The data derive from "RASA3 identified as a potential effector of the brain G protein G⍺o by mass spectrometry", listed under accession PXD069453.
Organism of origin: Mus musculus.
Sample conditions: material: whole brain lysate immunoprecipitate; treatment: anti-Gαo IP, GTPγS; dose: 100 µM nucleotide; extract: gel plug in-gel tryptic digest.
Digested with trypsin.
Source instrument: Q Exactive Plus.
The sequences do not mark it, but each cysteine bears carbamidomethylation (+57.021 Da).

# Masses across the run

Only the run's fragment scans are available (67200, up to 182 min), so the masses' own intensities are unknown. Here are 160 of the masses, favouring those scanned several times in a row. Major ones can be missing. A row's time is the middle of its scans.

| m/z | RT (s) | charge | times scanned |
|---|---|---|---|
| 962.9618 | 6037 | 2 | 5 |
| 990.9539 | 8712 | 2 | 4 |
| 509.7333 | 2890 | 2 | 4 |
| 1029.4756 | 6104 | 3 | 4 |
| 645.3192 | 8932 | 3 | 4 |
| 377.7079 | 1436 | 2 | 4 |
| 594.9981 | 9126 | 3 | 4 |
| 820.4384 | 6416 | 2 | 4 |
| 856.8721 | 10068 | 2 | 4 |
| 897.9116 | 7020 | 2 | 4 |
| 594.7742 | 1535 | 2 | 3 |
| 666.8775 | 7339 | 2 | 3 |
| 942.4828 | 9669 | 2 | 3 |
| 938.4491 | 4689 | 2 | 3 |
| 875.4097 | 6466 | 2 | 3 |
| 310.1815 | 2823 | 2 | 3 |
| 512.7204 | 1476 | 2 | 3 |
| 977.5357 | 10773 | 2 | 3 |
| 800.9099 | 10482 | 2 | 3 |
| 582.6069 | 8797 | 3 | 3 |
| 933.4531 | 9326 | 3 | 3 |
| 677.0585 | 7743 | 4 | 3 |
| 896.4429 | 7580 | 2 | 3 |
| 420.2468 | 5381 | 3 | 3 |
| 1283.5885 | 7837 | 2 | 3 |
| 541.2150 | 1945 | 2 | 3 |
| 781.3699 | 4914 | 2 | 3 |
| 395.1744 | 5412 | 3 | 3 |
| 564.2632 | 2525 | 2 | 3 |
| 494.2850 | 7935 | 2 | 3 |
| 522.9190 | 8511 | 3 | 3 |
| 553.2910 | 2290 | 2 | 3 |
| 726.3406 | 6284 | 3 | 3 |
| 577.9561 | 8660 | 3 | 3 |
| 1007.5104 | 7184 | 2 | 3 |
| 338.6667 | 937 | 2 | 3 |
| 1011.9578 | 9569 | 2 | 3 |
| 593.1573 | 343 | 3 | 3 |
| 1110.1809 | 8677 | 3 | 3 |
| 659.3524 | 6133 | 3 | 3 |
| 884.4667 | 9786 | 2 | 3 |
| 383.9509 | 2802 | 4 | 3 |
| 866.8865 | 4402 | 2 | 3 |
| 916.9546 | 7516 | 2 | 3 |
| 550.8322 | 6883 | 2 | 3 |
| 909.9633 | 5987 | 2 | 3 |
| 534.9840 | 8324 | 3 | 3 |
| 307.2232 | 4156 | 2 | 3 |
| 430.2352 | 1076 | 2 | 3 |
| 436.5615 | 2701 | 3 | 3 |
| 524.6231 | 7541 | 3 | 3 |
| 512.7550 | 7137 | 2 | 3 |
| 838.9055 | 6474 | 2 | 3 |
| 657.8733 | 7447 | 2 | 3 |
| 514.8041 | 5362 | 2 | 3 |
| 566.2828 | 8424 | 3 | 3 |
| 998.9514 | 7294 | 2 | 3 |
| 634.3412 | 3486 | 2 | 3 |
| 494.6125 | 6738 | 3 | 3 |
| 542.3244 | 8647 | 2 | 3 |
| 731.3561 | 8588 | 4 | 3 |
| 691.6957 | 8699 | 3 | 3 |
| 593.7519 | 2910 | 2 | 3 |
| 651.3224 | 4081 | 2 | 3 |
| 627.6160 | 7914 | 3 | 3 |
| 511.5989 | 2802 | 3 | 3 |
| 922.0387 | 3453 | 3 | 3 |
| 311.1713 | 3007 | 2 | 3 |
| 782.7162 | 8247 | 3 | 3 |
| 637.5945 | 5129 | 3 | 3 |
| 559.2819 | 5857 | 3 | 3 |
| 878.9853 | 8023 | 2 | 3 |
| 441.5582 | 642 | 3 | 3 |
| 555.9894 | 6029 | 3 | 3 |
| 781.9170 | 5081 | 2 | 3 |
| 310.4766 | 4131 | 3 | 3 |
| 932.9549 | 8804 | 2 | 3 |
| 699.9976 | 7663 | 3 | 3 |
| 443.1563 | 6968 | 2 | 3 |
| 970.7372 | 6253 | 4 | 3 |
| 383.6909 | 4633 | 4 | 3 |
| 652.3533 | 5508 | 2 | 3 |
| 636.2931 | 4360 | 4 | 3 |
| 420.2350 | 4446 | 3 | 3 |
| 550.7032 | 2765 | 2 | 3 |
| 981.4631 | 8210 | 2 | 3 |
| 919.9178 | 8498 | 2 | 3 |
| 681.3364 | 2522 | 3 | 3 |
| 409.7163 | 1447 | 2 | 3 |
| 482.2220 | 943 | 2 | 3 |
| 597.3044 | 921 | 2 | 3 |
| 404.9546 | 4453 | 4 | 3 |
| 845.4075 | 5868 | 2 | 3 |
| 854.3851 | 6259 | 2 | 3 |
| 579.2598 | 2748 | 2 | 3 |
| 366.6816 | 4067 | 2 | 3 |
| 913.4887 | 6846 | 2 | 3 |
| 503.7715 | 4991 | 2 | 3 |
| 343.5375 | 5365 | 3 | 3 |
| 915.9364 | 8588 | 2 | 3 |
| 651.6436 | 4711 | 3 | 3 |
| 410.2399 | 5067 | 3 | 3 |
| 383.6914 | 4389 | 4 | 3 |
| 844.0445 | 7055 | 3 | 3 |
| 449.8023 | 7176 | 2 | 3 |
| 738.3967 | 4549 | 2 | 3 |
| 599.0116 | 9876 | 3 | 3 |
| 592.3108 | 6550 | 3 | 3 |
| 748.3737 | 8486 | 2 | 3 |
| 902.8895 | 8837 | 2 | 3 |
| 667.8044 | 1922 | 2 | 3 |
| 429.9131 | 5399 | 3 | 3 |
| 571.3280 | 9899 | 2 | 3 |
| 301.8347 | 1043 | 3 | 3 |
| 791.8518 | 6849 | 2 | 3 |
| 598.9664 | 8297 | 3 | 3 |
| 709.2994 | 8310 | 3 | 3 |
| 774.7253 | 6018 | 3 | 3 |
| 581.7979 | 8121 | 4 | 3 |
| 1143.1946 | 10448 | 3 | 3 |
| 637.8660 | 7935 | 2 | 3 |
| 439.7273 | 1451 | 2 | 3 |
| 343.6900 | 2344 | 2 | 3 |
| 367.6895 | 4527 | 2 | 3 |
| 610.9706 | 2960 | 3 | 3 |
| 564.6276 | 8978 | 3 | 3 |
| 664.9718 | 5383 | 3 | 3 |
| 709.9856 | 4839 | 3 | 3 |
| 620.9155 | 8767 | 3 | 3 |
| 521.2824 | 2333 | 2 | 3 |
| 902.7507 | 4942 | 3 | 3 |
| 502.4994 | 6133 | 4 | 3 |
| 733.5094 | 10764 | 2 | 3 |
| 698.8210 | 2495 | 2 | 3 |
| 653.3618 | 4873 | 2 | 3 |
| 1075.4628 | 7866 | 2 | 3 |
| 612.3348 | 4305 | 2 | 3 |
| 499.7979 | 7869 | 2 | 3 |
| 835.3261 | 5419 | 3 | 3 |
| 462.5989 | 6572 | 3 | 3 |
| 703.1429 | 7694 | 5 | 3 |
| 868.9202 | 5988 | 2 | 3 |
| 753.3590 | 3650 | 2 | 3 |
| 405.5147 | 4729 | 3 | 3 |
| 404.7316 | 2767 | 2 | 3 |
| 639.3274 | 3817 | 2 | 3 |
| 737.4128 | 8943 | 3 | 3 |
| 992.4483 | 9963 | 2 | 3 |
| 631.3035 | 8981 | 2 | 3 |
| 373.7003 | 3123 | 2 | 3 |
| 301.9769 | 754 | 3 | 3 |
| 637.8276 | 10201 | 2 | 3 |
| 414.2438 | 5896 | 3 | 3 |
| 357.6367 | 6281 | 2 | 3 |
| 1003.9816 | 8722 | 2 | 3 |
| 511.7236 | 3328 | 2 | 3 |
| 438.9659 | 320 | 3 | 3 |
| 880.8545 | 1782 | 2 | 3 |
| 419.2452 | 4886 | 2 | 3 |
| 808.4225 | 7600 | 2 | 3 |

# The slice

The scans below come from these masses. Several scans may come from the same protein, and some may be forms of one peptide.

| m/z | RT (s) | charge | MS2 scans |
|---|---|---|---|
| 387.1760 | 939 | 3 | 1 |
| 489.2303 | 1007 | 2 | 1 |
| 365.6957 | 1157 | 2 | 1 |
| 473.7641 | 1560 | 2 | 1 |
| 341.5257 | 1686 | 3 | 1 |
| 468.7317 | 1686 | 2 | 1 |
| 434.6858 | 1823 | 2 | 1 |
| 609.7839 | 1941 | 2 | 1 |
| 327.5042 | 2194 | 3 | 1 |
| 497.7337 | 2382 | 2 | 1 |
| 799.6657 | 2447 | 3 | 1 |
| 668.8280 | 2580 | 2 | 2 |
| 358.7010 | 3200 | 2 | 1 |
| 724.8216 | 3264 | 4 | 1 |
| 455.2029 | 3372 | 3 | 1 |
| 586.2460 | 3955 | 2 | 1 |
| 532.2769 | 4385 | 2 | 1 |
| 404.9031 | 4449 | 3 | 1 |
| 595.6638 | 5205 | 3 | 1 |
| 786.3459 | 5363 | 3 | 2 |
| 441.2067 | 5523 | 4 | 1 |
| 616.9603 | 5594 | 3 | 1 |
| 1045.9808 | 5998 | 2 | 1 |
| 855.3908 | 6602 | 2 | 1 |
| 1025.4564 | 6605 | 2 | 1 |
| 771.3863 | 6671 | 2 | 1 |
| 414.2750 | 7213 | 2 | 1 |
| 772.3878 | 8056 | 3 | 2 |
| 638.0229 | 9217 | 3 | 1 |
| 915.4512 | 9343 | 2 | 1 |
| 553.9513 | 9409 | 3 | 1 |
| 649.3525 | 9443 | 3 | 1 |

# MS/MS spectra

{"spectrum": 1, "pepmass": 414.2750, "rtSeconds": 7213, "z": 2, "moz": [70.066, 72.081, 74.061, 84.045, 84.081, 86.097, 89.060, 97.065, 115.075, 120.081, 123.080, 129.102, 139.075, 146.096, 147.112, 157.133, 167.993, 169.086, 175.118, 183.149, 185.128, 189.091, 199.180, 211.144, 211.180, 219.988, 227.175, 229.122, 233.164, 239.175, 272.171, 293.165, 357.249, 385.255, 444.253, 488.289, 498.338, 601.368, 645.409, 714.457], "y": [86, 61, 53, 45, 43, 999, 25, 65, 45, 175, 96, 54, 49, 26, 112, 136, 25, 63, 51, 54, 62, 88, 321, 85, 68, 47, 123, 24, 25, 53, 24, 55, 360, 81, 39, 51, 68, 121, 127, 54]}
What it could be: {"LLLMPLK": "99%"}
Assigned peaks: 86.097 -> immonium L/I | 357.249 -> y3 | 199.180 -> a2 | 227.175 -> b2 | 601.368 -> y5 | 147.112 -> y1 | 70.066 -> immonium P | 211.144 -> int. PL | 129.102 -> y1-H2O | 183.149 -> int. PL-CO | 714.457 -> y6 | 488.289 -> y4 | 84.081 -> immonium K-NH3

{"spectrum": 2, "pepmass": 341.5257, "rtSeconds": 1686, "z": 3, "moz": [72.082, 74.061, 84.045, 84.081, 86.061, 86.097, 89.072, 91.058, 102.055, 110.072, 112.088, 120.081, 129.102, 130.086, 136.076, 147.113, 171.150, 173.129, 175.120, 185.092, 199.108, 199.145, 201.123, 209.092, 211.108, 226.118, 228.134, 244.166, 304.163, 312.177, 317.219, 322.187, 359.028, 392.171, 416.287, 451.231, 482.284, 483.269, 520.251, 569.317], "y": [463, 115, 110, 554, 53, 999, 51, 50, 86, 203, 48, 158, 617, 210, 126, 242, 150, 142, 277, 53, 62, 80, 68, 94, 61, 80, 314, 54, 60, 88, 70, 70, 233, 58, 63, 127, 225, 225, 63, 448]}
What it could be: {"DKPEHVGLK": "90%"}
Assigned peaks: 86.097 -> immonium L/I | 129.102 -> y1-H2O | 84.081 -> immonium K-NH3 | 72.082 -> immonium V | 228.134 -> y6+++ | 147.113 -> y1 | 130.086 -> y1-NH3 | 110.072 -> immonium H | 74.061 -> y1++ | 84.045 -> immonium E-H2O | 102.055 -> immonium E | 226.118 -> b2-H2O | 317.219 -> y3 | 416.287 -> y4 | 520.251 -> int. PEHVG

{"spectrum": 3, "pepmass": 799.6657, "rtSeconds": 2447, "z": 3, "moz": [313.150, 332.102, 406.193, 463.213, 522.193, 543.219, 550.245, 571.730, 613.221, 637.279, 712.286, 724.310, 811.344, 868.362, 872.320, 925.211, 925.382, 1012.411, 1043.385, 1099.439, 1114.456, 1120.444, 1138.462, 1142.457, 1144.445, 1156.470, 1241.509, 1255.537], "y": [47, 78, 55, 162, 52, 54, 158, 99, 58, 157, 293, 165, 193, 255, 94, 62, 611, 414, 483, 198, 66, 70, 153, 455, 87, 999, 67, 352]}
What it could be: {"GSDHTDVCGNVVGSSGGSSSSGGSDK": "99%"}
Assigned peaks: 1156.470 -> y14 | 925.382 -> y11 | 1043.385 -> b10 | 1142.457 -> b11 | 1012.411 -> y12 | 1255.537 -> y15 | 712.286 -> b7 | 868.362 -> y10 | 1099.439 -> y13 | 811.344 -> y9 | 724.310 -> y8 | 463.213 -> y5 | 550.245 -> y6 | 637.279 -> y7 | 1138.462 -> y14-H2O | 571.730 -> b11++ | 872.320 -> b8 | 332.102 -> int. CGN | 1241.509 -> b12 | 1114.456 -> a11 | 613.221 -> b6 | 406.193 -> y4 | 522.193 -> b10++

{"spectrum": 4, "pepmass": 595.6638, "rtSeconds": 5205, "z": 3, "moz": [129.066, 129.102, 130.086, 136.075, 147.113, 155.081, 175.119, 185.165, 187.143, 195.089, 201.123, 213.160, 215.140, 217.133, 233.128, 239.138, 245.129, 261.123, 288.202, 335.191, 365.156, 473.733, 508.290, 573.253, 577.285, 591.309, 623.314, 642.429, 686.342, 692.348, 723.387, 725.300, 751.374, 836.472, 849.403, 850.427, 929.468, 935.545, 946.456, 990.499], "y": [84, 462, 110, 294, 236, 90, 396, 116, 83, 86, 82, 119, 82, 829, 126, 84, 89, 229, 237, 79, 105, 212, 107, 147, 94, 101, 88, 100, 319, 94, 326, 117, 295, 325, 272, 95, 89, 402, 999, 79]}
What it could be: {"HGLSLDQVVLHRPGEK": "99%"}
Assigned peaks: 129.102 -> y1-H2O | 935.545 -> y8 | 723.387 -> y6 | 836.472 -> y7 | 751.374 -> b7 | 147.113 -> y1 | 130.086 -> y1-NH3 | 508.290 -> b5 | 850.427 -> b8 | 623.314 -> b6 | 195.089 -> b2

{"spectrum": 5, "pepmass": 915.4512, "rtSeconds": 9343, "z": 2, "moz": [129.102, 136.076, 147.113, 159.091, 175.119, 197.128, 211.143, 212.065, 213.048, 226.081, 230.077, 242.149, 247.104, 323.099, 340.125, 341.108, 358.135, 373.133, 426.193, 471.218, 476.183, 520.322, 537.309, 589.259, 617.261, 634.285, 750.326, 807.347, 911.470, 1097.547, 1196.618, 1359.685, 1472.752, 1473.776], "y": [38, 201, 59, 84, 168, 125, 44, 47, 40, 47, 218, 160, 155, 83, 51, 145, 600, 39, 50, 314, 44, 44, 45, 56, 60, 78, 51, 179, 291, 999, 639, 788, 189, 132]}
What it could be: {"DNQLYVWNNYFVVR": "99%"}
Assigned peaks: 1097.547 -> y8 | 1359.685 -> y10 | 1196.618 -> y9 | 358.135 -> b3 | 471.218 -> b4 | 911.470 -> y7 | 230.077 -> b2 | 136.076 -> immonium Y | 1472.752 -> y11 | 175.119 -> y1 | 242.149 -> int. QL | 341.108 -> b3-NH3 | 159.091 -> immonium W | 634.285 -> b5 | 617.261 -> b5-NH3 | 340.125 -> b3-H2O | 212.065 -> b2-H2O | 520.322 -> y4 | 213.048 -> b2-NH3

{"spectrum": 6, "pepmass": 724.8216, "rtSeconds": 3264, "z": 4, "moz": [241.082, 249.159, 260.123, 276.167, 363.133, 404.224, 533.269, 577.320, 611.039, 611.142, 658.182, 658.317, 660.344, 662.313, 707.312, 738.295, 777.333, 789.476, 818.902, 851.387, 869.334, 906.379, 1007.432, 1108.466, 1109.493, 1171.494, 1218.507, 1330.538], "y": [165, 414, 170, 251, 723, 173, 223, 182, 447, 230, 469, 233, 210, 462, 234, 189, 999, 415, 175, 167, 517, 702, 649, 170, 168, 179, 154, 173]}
What it could be: {"KREDEEEEEGSIVNGSTTEDEEQTR": "90%"}
Assigned peaks: 777.333 -> y6 | 906.379 -> y7 | 1007.432 -> y8 | 662.313 -> y5 | 276.167 -> y2 | 707.312 -> b19+++ | 658.317 -> b5 | 533.269 -> y4 | 404.224 -> y3 | 1108.466 -> y9 | 851.387 -> b15++

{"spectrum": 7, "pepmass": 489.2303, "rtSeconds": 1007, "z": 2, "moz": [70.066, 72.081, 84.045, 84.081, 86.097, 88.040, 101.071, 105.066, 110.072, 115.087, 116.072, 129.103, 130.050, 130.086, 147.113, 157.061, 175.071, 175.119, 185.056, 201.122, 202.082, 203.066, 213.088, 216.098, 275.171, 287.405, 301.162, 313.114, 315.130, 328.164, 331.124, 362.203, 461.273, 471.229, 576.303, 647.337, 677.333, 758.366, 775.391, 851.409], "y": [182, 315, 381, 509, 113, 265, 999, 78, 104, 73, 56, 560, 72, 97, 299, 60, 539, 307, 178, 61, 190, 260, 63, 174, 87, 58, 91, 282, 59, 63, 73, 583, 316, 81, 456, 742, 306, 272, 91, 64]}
What it could be: {"DSQADVSQK": "99%"}
Assigned peaks: 101.071 -> immonium Q | 647.337 -> y6 | 362.203 -> y3 | 129.103 -> y1-H2O | 175.071 -> a2 | 84.081 -> immonium K-NH3 | 576.303 -> y5 | 84.045 -> immonium Q-NH3 | 461.273 -> y4 | 72.081 -> immonium V | 147.113 -> y1 | 313.114 -> b3-H2O | 758.366 -> y7-NH3 | 88.040 -> a1 | 203.066 -> b2 | 185.056 -> b2-H2O | 216.098 -> int. SQ | 130.086 -> y1-NH3 | 775.391 -> y7 | 275.171 -> y2 | 331.124 -> b3 | 315.130 -> int. QAD

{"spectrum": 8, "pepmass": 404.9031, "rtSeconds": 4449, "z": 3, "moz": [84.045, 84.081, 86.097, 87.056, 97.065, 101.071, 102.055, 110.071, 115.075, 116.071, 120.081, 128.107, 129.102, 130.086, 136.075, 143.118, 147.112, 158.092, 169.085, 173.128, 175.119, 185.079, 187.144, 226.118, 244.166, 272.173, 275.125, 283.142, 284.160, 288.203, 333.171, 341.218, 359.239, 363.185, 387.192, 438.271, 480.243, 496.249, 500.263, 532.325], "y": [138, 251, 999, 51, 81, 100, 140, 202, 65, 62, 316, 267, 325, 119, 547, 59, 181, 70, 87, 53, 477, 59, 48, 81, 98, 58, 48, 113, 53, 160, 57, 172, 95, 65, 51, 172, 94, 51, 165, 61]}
What it could be: no reliable match

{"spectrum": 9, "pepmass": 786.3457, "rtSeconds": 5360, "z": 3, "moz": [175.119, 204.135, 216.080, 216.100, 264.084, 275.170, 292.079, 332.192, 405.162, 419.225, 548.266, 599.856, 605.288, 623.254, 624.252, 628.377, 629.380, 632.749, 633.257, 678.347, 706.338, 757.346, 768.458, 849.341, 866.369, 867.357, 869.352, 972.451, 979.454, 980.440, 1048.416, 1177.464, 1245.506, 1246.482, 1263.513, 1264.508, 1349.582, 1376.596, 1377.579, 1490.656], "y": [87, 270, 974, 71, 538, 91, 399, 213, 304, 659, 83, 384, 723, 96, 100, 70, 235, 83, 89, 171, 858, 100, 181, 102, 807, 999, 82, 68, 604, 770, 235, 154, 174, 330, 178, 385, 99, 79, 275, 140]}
What it could be: no reliable match

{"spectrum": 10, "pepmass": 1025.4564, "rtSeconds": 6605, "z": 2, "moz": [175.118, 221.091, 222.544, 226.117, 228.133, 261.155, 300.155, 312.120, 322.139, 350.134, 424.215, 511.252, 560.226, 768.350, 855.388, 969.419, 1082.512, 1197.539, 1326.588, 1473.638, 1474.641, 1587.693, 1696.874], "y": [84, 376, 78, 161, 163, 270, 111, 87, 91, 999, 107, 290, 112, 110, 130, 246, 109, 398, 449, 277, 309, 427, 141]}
What it could be: {"YGEINFEDLNSEQSYNK": "99%"}
Assigned peaks: 350.134 -> b3 | 1326.588 -> y11 | 1587.693 -> y13 | 1197.539 -> y10 | 221.091 -> b2 | 1474.641 -> y12 M+1 | 511.252 -> y4 | 1473.638 -> y12 | 261.155 -> y2 | 969.419 -> y8 | 228.133 -> int. IN | 855.388 -> y7 | 560.226 -> b5-NH3 | 300.155 -> int. GEI | 768.350 -> y6 | 1082.512 -> y9 | 424.215 -> y3 | 322.139 -> a3

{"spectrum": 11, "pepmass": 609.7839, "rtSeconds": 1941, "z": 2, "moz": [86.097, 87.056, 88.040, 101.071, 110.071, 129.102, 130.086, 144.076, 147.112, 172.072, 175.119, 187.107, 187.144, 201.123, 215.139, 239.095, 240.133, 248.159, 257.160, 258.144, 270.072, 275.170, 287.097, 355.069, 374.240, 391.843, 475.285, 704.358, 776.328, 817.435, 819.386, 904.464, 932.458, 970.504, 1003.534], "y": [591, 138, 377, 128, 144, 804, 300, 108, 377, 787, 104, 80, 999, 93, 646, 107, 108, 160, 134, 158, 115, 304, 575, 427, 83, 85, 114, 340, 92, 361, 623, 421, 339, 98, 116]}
What it could be: {"NGDIDNDTVQK": "99%"}
Assigned peaks: 129.102 -> y1-H2O | 172.072 -> b2 | 819.386 -> y7 | 86.097 -> immonium L/I | 287.097 -> b3 | 88.040 -> immonium D | 147.112 -> y1 | 704.358 -> y6 | 932.458 -> y8 | 275.170 -> y2 | 130.086 -> y1-NH3 | 258.144 -> y2-NH3 | 87.056 -> a1 | 257.160 -> y2-H2O | 101.071 -> immonium Q | 270.072 -> b3-NH3 | 475.285 -> y4 | 144.076 -> a2 | 201.123 -> int. TV | 374.240 -> y3

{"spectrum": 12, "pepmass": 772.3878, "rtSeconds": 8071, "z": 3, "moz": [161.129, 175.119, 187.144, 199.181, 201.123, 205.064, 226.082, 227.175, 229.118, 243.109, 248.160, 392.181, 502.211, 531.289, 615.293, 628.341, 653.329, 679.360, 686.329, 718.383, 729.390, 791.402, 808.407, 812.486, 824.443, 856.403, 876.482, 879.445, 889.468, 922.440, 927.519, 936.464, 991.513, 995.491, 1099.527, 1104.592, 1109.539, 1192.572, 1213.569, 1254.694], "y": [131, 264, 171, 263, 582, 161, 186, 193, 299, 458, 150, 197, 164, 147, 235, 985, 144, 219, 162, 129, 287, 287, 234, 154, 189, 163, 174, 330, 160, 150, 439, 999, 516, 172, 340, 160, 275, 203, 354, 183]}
What it could be: {"KDLFANTVLSGGSTMYPGIADR with an M+2 precursor": "80%", "KDLFAN[+0.9840]TVLSGGSTMYPGIADR with an M+1 precursor": "10%"}
Assigned peaks, assuming the first: 628.341 -> y6 | 791.402 -> y7 | 175.119 -> y1 | 889.468 -> b8 | 922.440 -> y8 | 531.289 -> y5

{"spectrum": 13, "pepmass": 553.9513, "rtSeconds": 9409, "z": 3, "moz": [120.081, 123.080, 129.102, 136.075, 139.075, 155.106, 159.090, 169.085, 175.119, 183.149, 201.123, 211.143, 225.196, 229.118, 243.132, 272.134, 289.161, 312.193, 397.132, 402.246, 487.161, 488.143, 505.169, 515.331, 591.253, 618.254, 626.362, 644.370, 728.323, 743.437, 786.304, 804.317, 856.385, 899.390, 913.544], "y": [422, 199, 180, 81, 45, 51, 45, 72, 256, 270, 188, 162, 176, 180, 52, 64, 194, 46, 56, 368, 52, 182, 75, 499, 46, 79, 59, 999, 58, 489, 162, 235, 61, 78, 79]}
What it could be: {"QTCDIEGLVELLNR": "99%"}
Assigned peaks: 644.370 -> y5 | 515.331 -> y4 | 743.437 -> y6 | 402.246 -> y3 | 175.119 -> y1 | 804.317 -> b7 | 289.161 -> y2 | 201.123 -> int. DI-CO | 488.143 -> b4-NH3 | 229.118 -> int. DI | 786.304 -> b7-H2O | 618.254 -> b5 | 913.544 -> y8 | 899.390 -> b8-H2O | 505.169 -> b4 | 272.134 -> y2-NH3 | 626.362 -> y5-H2O | 487.161 -> b4-H2O | 243.132 -> int. IE

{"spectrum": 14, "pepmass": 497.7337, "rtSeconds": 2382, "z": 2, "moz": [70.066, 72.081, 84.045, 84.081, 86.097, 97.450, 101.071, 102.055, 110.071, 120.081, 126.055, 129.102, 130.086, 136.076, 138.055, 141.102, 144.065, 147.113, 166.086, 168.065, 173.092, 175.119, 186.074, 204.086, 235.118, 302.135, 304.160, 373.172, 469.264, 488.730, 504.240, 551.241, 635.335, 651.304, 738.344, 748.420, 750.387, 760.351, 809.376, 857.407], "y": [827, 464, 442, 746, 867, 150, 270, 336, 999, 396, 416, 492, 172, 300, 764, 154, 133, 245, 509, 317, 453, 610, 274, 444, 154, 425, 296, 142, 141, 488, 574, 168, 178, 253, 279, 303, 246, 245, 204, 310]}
What it could be: {"QGASFAEER": "99%"}
Assigned peaks: 175.119 -> y1 | 504.240 -> y4 | 488.730 -> prec-H2O++ | 84.045 -> immonium E-H2O | 120.081 -> immonium F | 102.055 -> immonium E | 304.160 -> y2 | 738.344 -> y6 | 101.071 -> a1 | 651.304 -> y5 | 809.376 -> y7

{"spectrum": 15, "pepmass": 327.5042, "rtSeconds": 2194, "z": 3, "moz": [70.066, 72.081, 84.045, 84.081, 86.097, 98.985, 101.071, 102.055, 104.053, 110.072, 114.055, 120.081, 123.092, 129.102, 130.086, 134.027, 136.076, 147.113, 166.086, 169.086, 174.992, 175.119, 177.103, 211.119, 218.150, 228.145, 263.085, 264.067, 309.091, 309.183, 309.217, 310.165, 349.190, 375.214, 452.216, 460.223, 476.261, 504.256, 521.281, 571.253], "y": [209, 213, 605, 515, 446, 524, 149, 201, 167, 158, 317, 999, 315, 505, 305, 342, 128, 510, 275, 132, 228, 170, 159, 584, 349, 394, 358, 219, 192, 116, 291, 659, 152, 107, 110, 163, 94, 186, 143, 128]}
What it could be: {"ARFEQMAK": "99%"}
Assigned peaks: 120.081 -> immonium F | 84.045 -> immonium E-H2O | 211.119 -> b2-NH3 | 84.081 -> immonium K-NH3 | 147.113 -> y1 | 129.102 -> y1-H2O | 228.145 -> b2 | 218.150 -> y2 | 130.086 -> y1-NH3 | 102.055 -> immonium E | 504.256 -> b4 | 104.053 -> immonium M | 460.223 -> y4-NH3 | 349.190 -> y3 | 101.071 -> immonium Q | 375.214 -> b3 | 476.261 -> a4

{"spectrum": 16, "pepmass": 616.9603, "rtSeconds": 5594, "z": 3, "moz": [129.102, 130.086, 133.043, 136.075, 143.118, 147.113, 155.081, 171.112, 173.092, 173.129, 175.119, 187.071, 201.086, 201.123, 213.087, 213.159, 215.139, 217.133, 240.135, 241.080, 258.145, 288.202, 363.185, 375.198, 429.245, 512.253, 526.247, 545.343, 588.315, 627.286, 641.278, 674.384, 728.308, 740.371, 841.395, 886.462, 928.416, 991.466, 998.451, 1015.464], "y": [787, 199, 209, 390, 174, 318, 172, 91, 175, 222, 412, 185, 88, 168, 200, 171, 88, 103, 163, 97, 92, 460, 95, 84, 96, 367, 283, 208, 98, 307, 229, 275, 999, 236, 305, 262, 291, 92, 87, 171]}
What it could be: {"KVFGIECSSISDYSEK": "99%"}
Assigned peaks: 728.308 -> y6 | 129.102 -> y1-H2O | 136.075 -> immonium Y | 147.113 -> y1 | 841.395 -> y7 | 928.416 -> y8 | 526.247 -> y4 | 674.384 -> b6 | 641.278 -> y5 | 173.129 -> int. SI-CO | 133.043 -> immonium C(cam) | 545.343 -> b5 | 130.086 -> y1-NH3 | 173.092 -> y3-H2O++ | 143.118 -> int. GI-CO | 1015.464 -> y9 | 201.123 -> int. SI | 363.185 -> y3 | 991.466 -> b9-NH3 | 258.145 -> y2-H2O | 171.112 -> int. GI | 998.451 -> y9-NH3

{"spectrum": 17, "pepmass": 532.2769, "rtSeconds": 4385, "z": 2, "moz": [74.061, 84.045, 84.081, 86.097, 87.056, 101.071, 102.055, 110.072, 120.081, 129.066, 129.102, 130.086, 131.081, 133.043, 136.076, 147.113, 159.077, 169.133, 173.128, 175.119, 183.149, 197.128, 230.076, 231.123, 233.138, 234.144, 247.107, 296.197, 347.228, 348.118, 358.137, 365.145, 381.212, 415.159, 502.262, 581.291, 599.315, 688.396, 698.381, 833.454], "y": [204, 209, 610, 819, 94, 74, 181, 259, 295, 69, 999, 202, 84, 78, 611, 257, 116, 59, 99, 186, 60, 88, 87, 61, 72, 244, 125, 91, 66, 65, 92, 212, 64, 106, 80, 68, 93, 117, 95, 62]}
What it could be: {"[-17.0265]-QYTGVNAISK": "90%"}
Assigned peaks: 129.102 -> y1-H2O | 86.097 -> immonium L/I | 136.076 -> immonium Y | 84.081 -> immonium K-NH3 | 147.113 -> y1 | 234.144 -> y2 | 84.045 -> a1 | 74.061 -> immonium T | 130.086 -> y1-NH3 | 247.107 -> a2 | 688.396 -> y7 | 415.159 -> b4-H2O | 87.056 -> immonium N | 358.137 -> b3-H2O | 101.071 -> immonium Q | 347.228 -> y3

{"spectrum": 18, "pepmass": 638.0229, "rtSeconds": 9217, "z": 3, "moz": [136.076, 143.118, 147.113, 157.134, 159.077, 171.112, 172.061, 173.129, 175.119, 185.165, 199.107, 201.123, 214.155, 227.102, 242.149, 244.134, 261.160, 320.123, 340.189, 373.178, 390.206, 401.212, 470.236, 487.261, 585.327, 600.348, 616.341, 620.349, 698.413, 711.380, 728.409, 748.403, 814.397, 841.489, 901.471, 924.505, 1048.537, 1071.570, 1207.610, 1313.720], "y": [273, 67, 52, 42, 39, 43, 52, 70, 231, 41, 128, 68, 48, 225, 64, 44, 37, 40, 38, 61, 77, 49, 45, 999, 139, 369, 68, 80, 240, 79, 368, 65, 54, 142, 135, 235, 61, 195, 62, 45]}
What it could be: {"KEDLVLPEFLQLPSQR": "99%"}
Assigned peaks: 487.261 -> y4 | 600.348 -> y5 | 728.409 -> y6 | 698.413 -> b6 | 924.505 -> b8 | 175.119 -> y1 | 227.102 -> int. PE | 1071.570 -> b9 | 841.489 -> y7 | 585.327 -> b5 | 199.107 -> int. PE-CO | 711.380 -> y6-NH3 | 390.206 -> y3 | 242.149 -> int. LQ | 373.178 -> b3 | 214.155 -> int. LQ-CO | 470.236 -> y4-NH3 | 244.134 -> y4++ | 340.189 -> int. LPE | 261.160 -> int. FL

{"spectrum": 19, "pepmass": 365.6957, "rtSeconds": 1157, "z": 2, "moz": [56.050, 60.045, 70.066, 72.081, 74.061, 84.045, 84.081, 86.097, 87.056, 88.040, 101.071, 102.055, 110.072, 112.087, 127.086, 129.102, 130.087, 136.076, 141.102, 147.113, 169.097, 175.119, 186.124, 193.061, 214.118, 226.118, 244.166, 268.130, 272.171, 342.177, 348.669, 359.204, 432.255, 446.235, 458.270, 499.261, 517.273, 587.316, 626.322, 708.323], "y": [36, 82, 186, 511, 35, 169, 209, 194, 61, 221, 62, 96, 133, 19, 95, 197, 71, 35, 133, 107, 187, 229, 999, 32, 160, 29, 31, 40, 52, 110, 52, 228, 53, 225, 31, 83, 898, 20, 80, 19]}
What it could be: {"NVASPSR": "95%"}
Assigned peaks: 186.124 -> a2 | 517.273 -> y5 | 72.081 -> immonium V | 175.119 -> y1 | 359.204 -> y3 | 446.235 -> y4 | 70.066 -> immonium P | 214.118 -> b2 | 342.177 -> y3-NH3 | 499.261 -> y5-H2O | 60.045 -> immonium S | 87.056 -> a1 | 268.130 -> b3-NH3 | 112.087 -> immonium R-NH3

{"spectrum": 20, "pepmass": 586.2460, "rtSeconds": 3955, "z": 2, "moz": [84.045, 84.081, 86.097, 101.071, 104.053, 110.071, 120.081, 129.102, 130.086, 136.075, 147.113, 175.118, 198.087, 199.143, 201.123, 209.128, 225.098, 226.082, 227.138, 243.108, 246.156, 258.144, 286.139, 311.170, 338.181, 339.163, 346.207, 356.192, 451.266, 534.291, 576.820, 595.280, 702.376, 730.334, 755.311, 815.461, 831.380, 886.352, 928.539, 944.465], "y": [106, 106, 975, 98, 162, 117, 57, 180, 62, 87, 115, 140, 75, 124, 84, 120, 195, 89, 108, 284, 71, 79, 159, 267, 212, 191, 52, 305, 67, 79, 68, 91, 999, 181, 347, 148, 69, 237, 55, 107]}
What it could be: {"DGLMCEQYR": "99%"}
Assigned peaks: 86.097 -> immonium L/I | 755.311 -> y5 | 886.352 -> y6 | 338.181 -> y2 | 104.053 -> immonium M | 286.139 -> b3 | 175.118 -> y1 | 84.045 -> immonium E-H2O | 101.071 -> immonium Q | 595.280 -> y4 | 136.075 -> immonium Y | 258.144 -> a3

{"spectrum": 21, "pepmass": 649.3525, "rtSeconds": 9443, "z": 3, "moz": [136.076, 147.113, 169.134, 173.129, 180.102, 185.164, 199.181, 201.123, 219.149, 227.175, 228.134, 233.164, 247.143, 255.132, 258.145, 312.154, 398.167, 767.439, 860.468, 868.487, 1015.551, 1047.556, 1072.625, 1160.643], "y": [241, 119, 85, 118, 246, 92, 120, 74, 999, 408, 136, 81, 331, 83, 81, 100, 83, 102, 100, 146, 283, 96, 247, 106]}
What it could be: {"VFLM[+15.9949]DPVIFTVAHLEAK": "90%"}
Assigned peaks: 219.149 -> a2 | 247.143 -> b2 | 1015.551 -> y9 | 868.487 -> y8 | 147.113 -> y1 | 767.439 -> y7 | 312.154 -> int. DPV | 201.123 -> y2-NH3

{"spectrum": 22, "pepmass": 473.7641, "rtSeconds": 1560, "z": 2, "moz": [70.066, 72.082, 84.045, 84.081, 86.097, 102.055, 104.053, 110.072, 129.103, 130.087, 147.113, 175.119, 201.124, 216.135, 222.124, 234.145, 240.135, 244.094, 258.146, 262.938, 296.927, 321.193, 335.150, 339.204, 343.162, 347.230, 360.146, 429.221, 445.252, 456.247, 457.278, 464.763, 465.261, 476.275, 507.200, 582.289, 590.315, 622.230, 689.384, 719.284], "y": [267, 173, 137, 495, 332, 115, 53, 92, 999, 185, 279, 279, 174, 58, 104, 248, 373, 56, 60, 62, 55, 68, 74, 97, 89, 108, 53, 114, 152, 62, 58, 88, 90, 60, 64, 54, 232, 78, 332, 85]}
What it could be: {"EKVNELSK": "99%"}
Assigned peaks: 129.103 -> y1-H2O | 84.081 -> immonium K-NH3 | 240.135 -> b2-H2O | 689.384 -> y6 | 86.097 -> immonium L/I | 147.113 -> y1 | 234.145 -> y2 | 590.315 -> y5 | 130.087 -> y1-NH3 | 201.124 -> int. LS | 72.082 -> immonium V | 84.045 -> immonium E-H2O | 102.055 -> a1 | 347.230 -> y3 | 339.204 -> b3-H2O | 465.261 -> prec-H2O++ M+1 | 343.162 -> int. VNE | 464.763 -> prec-H2O++ | 456.247 -> int. VNEL | 476.275 -> y4 | 258.146 -> b2 | 216.135 -> y2-H2O | 244.094 -> int. NE | 582.289 -> b5-H2O

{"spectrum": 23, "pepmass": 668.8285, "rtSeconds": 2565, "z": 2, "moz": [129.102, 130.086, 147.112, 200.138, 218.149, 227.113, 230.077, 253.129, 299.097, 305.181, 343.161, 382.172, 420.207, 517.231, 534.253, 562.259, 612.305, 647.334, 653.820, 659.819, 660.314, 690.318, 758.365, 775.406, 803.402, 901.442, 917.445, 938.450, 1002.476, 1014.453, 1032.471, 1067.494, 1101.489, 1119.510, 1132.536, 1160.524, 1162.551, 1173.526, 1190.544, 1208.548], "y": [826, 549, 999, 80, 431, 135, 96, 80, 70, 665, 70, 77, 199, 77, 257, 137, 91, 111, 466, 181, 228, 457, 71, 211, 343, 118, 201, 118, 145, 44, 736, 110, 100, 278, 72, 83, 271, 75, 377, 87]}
What it could be: no confident match

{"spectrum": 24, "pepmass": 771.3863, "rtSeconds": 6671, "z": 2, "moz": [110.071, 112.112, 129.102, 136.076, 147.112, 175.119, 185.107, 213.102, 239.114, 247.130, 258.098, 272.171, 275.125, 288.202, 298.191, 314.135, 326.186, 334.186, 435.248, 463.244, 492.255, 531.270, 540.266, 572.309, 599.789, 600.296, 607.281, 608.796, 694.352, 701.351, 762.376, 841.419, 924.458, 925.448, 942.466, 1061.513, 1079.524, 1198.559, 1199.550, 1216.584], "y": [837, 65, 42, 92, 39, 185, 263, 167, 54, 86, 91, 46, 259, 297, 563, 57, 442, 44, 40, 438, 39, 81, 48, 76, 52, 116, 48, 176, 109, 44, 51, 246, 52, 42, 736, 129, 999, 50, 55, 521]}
What it could be: {"IWYHTFYNELR": "90%"}
Assigned peaks: 1079.524 -> y8 | 110.071 -> immonium H | 942.466 -> y7 | 288.202 -> y2 | 841.419 -> y6 | 175.119 -> y1 | 1061.513 -> y8-H2O | 600.296 -> b4 | 694.352 -> y5 | 136.076 -> immonium Y | 239.114 -> int. HT | 924.458 -> y7-H2O | 762.376 -> prec-H2O++ | 540.266 -> y8++ | 925.448 -> y7-NH3

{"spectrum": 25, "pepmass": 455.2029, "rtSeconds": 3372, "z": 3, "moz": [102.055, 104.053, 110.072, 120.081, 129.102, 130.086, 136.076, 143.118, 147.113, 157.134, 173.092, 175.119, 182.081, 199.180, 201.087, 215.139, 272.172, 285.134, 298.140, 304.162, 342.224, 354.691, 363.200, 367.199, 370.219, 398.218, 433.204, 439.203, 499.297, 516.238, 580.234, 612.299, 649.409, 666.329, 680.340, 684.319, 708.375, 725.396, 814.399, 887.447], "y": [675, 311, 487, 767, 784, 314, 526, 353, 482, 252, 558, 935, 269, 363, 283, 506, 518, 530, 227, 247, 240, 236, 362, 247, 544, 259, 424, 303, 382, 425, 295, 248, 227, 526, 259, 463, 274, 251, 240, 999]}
What it could be: {"FHLGEAEM[+15.9949]EER": "99%"}
Assigned peaks: 175.119 -> y1 | 120.081 -> immonium F | 102.055 -> immonium E | 285.134 -> b2 | 110.072 -> immonium H | 516.238 -> y4-CH4SO | 433.204 -> y3 | 104.053 -> immonium M | 580.234 -> y4 | 398.218 -> b3 | 304.162 -> y2

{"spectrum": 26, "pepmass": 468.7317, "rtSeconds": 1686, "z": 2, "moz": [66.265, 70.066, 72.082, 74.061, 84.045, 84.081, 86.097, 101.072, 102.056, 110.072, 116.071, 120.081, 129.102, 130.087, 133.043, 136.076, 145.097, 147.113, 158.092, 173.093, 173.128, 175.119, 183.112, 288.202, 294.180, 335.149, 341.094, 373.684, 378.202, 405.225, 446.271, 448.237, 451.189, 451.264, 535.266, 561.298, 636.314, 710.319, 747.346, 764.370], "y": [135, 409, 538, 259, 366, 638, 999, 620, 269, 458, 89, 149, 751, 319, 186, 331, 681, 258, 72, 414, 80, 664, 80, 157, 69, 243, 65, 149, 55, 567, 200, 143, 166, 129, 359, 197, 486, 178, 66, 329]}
What it could be: {"TAQTSICR": "99%"}
Assigned peaks: 86.097 -> immonium L/I | 145.097 -> a2 | 175.119 -> y1 | 101.072 -> immonium Q | 636.314 -> y5 | 173.093 -> b2 | 84.045 -> immonium Q-NH3 | 535.266 -> y4 | 764.370 -> y6 | 74.061 -> a1 | 335.149 -> y2 | 133.043 -> immonium C(cam) | 373.684 -> y6-H2O++ | 448.237 -> y3 | 158.092 -> y1-NH3 | 747.346 -> y6-NH3

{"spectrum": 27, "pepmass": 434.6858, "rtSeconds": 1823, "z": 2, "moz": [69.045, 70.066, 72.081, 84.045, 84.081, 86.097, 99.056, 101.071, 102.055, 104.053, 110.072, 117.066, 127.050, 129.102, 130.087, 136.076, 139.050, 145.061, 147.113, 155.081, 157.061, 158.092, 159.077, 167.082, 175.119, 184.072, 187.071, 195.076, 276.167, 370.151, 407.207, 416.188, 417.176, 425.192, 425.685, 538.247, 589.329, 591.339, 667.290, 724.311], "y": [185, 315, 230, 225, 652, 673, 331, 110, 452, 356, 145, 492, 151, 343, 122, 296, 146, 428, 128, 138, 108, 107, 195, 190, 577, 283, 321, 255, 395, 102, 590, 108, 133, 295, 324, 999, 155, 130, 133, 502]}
What it could be: {"GSGEMMTR": "99%"}
Assigned peaks: 538.247 -> y4 | 407.207 -> y3 | 175.119 -> y1 | 724.311 -> y6 | 117.066 -> a2 | 102.055 -> immonium E | 145.061 -> b2 | 276.167 -> y2 | 104.053 -> immonium M | 425.685 -> prec-H2O++ | 187.071 -> int. GE | 184.072 -> b3-H2O | 84.045 -> immonium E-H2O | 159.077 -> int. GE-CO | 127.050 -> b2-H2O | 667.290 -> y5 | 158.092 -> y1-NH3

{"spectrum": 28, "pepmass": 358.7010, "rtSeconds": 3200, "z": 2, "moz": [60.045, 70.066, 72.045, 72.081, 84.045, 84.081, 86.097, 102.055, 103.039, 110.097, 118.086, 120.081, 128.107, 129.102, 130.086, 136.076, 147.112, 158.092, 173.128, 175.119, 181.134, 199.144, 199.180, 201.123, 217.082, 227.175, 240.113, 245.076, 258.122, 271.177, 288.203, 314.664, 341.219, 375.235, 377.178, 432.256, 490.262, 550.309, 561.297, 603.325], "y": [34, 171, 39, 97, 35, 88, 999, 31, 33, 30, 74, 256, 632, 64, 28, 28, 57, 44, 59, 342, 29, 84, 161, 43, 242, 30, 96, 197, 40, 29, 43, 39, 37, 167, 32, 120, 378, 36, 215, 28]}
What it could be: {"AQAALDK": "40%"}
Assigned peaks: 86.097 -> immonium L/I | 84.081 -> immonium K-NH3 | 129.102 -> y1-H2O | 147.112 -> y1 | 314.664 -> y6-NH3++ | 84.045 -> immonium Q-NH3 | 130.086 -> y1-NH3

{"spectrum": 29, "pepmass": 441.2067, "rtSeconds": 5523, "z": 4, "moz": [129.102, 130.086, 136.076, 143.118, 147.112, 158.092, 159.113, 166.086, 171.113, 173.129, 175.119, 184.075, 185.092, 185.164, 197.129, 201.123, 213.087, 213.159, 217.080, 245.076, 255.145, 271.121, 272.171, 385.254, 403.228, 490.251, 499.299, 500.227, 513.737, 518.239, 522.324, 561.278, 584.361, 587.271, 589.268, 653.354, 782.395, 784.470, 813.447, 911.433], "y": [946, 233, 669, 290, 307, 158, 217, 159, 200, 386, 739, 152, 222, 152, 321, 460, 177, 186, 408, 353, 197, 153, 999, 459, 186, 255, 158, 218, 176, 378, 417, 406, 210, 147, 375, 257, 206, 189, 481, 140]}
What it could be: {"MRETAFDEEMHLPR": "99%"}
Assigned peaks: 272.171 -> y2 | 175.119 -> y1 | 385.254 -> y3 | 561.278 -> a5 | 518.239 -> b4 | 589.268 -> b5 | 653.354 -> y5 | 500.227 -> b4-H2O | 782.395 -> y6 | 255.145 -> y2-NH3 | 513.737 -> y8++ | 158.092 -> y1-NH3 | 271.121 -> b2-NH3 | 587.271 -> y9++ | 911.433 -> y7

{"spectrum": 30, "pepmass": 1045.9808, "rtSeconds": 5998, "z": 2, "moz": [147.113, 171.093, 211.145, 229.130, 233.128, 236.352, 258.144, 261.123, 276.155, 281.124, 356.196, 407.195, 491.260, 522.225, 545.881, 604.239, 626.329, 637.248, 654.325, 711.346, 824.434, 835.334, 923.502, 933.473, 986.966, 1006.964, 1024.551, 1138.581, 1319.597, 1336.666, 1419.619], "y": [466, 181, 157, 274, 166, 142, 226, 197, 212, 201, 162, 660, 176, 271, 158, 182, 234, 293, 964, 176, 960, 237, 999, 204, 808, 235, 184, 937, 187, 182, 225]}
What it could be: none found

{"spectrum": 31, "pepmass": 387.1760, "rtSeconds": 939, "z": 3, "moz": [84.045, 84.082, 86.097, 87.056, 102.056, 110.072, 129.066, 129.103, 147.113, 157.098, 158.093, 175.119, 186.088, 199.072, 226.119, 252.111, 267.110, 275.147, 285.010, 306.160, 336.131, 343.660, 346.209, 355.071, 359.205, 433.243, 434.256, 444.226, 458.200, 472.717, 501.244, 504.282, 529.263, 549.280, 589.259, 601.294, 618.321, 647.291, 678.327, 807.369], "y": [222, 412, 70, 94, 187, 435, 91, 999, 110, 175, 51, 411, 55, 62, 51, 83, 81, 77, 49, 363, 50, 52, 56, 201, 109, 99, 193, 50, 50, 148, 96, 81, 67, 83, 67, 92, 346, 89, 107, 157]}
What it could be: {"TNHEEDKMR": "99%"}
Assigned peaks: 110.072 -> immonium H | 84.082 -> immonium K-NH3 | 175.119 -> y1 | 306.160 -> y2 | 84.045 -> immonium E-H2O | 434.256 -> y3 | 102.056 -> immonium E | 807.369 -> y6 | 472.717 -> y7++ | 678.327 -> y5 | 87.056 -> immonium N | 549.280 -> y4 | 275.147 -> y4++ | 199.072 -> b2-NH3 | 158.093 -> y1-NH3 | 336.131 -> b3-NH3

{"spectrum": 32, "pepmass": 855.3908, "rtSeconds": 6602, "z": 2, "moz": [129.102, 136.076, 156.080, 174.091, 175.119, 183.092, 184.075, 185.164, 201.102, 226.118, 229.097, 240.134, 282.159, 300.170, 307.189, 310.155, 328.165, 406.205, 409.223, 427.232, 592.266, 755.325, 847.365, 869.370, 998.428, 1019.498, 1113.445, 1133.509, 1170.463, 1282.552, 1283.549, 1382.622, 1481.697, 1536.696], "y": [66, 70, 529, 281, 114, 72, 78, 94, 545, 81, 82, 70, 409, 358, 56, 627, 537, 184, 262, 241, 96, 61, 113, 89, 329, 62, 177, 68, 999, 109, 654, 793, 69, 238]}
What it could be: {"[+42.0106]-WVVIGDENYGEGSSR": "75%"}
Assigned peaks: 1170.463 -> y11 | 1382.622 -> y13 | 1283.549 -> y12 | 310.155 -> b2-H2O | 201.102 -> a1 | 328.165 -> b2 | 300.170 -> a2 | 998.428 -> y9 | 409.223 -> b3-H2O | 427.232 -> b3 | 406.205 -> y4 | 1113.445 -> y10 | 175.119 -> y1 | 592.266 -> y6 | 869.370 -> y8 | 229.097 -> b1 | 136.076 -> immonium Y | 1481.697 -> y14 | 755.325 -> y7

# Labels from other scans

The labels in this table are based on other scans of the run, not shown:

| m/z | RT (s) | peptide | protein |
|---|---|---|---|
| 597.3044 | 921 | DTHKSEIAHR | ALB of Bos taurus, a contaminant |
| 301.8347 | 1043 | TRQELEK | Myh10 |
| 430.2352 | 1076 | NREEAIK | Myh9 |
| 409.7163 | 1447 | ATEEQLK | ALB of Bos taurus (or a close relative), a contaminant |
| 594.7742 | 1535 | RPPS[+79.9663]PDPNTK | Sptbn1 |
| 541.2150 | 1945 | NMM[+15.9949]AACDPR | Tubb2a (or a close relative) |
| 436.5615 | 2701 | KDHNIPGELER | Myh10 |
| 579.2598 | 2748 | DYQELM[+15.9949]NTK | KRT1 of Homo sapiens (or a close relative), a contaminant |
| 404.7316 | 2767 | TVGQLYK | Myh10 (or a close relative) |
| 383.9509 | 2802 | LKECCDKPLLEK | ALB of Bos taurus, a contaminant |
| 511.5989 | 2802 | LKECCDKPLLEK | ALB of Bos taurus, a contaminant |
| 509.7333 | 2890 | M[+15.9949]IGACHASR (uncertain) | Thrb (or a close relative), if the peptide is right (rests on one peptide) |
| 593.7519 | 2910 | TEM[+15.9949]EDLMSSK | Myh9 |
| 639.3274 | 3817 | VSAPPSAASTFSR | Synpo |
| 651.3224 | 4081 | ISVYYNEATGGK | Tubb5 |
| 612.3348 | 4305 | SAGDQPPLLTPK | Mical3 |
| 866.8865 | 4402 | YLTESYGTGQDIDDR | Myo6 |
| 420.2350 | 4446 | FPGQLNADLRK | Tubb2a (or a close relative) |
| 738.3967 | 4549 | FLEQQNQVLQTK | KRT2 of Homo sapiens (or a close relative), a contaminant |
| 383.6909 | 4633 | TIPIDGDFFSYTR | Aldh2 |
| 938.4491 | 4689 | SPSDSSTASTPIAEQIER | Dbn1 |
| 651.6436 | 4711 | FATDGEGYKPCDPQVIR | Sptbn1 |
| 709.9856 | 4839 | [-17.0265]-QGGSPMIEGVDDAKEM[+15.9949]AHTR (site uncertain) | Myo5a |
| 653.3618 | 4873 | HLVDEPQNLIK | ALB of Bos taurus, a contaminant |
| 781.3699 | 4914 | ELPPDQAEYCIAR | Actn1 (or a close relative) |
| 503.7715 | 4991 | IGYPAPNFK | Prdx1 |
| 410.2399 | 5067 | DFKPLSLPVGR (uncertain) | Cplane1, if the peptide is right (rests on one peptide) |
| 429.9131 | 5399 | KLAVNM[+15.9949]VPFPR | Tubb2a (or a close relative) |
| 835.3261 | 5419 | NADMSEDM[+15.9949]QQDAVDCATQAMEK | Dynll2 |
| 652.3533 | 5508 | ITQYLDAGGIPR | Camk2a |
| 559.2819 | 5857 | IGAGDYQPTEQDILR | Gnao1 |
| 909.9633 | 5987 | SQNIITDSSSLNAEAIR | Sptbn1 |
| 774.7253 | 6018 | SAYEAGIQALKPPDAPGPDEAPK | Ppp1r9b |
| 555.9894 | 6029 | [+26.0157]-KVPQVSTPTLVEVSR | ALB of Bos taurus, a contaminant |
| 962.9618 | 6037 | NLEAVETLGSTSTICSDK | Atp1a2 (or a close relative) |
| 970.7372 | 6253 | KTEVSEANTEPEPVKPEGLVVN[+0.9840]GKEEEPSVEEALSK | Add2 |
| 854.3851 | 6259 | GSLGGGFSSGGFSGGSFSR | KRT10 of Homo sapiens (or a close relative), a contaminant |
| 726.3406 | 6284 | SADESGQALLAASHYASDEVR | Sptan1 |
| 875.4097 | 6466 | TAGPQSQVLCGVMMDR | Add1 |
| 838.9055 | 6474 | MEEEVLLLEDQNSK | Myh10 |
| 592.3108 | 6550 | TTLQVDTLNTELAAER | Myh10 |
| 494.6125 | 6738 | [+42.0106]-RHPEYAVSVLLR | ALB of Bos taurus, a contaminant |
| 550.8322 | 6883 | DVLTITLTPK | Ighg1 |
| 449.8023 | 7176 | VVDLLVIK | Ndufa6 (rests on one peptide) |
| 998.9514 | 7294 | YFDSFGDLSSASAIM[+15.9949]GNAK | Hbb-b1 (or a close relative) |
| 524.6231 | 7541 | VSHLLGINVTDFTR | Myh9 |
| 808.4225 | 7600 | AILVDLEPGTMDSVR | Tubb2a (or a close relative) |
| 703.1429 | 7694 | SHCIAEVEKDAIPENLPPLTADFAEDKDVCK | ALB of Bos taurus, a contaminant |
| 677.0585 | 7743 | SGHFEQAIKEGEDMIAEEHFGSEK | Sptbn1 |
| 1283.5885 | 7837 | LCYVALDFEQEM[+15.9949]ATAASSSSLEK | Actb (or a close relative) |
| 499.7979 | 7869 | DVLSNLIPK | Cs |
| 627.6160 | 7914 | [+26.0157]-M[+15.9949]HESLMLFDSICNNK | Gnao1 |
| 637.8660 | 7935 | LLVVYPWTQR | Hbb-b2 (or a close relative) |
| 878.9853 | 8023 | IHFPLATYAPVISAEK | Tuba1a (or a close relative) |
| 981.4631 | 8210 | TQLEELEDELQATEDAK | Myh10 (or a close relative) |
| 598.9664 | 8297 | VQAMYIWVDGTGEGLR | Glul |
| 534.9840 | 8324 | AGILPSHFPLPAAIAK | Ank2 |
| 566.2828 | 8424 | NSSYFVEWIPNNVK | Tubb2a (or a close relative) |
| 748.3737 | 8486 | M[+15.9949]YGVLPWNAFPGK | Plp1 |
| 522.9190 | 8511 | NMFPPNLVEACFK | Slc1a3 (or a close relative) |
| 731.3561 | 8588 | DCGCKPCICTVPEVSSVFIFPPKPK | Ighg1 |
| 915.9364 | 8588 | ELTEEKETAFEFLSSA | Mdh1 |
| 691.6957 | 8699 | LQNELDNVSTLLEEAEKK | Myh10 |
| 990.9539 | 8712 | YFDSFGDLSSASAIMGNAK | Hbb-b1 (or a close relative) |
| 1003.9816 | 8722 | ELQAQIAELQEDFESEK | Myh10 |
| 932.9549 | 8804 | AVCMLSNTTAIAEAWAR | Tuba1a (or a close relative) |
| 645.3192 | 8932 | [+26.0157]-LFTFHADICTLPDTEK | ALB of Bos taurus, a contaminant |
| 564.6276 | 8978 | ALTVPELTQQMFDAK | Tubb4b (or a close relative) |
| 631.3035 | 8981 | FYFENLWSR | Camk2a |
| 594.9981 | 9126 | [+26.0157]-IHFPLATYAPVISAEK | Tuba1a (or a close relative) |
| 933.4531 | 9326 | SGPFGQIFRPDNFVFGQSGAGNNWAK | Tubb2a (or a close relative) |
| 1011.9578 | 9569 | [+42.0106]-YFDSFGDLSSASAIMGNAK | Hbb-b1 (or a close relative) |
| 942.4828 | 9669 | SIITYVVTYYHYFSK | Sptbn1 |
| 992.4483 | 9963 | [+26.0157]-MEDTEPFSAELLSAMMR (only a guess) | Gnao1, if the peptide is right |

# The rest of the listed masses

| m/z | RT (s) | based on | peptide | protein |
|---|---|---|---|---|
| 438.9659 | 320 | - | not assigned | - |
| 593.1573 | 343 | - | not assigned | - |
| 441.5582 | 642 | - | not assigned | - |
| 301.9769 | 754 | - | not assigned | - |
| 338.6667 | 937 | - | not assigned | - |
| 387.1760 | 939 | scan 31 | TNHEEDKMR | Nexn |
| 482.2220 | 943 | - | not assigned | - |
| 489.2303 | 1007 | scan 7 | DSQADVSQK | Lzts3 |
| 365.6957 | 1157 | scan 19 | NVASPSR | Opa1 |
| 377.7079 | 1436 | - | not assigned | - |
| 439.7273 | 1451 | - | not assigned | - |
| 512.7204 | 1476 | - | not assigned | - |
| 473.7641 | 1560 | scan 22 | EKVNELSK | CSN1S1 of Bos taurus, a contaminant |
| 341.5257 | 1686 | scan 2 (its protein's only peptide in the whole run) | DKPEHVGLK | Isca1 (rests on one peptide) |
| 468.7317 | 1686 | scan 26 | TAQTSICR | Hectd4 |
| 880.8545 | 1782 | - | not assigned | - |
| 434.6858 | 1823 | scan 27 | GSGEMMTR | Opa1 |
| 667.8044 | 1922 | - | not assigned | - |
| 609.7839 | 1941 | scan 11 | NGDIDNDTVQK | Pfkp |
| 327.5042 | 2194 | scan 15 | ARFEQMAK | Nexn |
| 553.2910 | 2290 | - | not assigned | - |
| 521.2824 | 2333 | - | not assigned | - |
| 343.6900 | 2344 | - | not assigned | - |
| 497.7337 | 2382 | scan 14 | QGASFAEER | Lzts3 |
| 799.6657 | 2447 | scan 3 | GSDHTDVCGNVVGSSGGSSSSGGSDK | Lzts3 |
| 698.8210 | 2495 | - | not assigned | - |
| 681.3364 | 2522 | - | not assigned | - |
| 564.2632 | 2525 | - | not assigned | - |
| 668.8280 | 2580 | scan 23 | not assigned | - |
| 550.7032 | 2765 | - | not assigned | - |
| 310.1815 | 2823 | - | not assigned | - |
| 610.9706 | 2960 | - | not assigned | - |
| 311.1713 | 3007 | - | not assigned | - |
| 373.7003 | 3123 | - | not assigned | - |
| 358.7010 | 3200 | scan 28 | AQAALDK (only a guess) | - |
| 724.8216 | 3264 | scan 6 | KREDEEEEEGSIVNGSTTEDEEQTR | Nexn |
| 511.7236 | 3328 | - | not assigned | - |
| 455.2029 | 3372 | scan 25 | FHLGEAEM[+15.9949]EER | Lancl2 |
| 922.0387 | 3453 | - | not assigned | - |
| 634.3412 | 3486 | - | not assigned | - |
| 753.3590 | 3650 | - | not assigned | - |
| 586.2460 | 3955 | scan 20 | DGLMCEQYR | Exoc3 |
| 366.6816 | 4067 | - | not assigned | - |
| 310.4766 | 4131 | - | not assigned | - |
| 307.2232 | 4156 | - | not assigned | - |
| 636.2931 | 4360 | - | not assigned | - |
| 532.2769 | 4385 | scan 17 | [-17.0265]-QYTGVNAISK | Actr3 |
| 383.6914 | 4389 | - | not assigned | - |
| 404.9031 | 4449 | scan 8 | not assigned | - |
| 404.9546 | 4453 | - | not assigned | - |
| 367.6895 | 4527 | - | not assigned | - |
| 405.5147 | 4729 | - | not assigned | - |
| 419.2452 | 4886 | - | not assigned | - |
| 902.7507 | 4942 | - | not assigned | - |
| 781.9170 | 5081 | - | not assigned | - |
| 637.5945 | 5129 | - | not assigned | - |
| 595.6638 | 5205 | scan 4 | HGLSLDQVVLHRPGEK | Rgs14 |
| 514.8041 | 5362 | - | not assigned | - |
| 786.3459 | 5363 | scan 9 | not assigned | - |
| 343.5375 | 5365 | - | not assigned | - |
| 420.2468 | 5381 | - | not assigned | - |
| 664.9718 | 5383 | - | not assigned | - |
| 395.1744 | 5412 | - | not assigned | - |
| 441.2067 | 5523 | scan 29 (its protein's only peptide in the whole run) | MRETAFDEEMHLPR | Gprc5b (rests on one peptide) |
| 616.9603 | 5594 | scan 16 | KVFGIECSSISDYSEK | Prmt8 |
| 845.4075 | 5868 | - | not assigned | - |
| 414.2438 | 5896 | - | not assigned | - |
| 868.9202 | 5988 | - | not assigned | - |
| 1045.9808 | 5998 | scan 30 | not assigned | - |
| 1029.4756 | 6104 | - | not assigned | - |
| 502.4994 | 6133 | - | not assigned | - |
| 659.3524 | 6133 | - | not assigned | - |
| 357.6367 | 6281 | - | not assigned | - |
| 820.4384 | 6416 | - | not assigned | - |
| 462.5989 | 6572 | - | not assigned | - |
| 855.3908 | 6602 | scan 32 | [+42.0106]-WVVIGDENYGEGSSR (uncertain) | Aco2, if the peptide is right |
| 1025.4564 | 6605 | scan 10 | YGEINFEDLNSEQSYNK | Rdh14 |
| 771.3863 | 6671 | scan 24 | IWYHTFYNELR | Actbl2 |
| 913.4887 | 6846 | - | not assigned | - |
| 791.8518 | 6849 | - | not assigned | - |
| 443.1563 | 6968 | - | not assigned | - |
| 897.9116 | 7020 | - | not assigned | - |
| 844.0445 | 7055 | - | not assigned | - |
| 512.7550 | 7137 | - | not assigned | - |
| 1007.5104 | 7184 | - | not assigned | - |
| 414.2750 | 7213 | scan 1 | LLLMPLK | Slc4a4 |
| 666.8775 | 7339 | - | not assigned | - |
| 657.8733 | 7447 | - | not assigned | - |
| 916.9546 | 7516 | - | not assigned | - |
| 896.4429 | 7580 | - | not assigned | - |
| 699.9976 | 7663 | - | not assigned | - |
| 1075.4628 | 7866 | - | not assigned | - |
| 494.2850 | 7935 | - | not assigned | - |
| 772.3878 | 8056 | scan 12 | KDLFANTVLSGGSTMYPGIADR with an M+2 precursor (uncertain) | Actbl2 |
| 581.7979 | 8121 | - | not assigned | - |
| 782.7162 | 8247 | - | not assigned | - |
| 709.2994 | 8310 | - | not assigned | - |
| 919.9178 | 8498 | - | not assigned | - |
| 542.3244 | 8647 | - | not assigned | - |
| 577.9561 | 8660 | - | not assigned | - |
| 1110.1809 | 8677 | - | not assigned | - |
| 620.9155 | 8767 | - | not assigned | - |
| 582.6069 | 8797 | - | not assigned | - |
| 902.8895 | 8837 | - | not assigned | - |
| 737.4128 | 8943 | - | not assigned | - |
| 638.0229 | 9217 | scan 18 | KEDLVLPEFLQLPSQR | Rgs14 |
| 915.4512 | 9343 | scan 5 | DNQLYVWNNYFVVR | Adgrl1 |
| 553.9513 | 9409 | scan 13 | QTCDIEGLVELLNR | Rgs14 |
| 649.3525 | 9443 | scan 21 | VFLM[+15.9949]DPVIFTVAHLEAK | Adgrl1 |
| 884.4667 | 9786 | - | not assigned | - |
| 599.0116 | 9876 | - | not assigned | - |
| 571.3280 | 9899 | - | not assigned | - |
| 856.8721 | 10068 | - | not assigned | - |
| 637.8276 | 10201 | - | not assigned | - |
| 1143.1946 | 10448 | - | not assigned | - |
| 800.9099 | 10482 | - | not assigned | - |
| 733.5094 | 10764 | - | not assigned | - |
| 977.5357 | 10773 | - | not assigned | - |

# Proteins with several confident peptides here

- Scans 3, 7 and 14: 3 peptides of Leucine zipper putative tumor suppressor 3 (Lzts3, A2AHG0). These scans cover residues 135-160, 485-493 and 621-629 of its 700 residues.
- Scans 4, 13 and 18: 3 peptides of Regulator of G-protein signaling 14 (Rgs14, P97492). These scans cover residues 409-424, 496-509 and 524-539 of its 547 residues.
- Scans 5 and 21: 2 peptides of Adhesion G protein-coupled receptor L1 (Adgrl1, Q80TR1). These scans cover residues 373-386 and 773-789 of its 1466 residues.
- Scans 6, 15 and 31: 3 peptides of Nexilin (Nexn, Q7TPW1). These scans cover residues 136-144, 446-453 and 485-509 of its 607 residues.
- Scans 12 and 24: 2 peptides of Beta-actin-like protein 2 (Actbl2, Q8BFZ3). These scans cover residues 86-96 and 292-313 of its 376 residues.
- Scans 19 and 27: 2 peptides of Dynamin-like GTPase OPA1, mitochondrial (Opa1, P58281). These scans cover residues 317-324 and 475-481 of its 960 residues.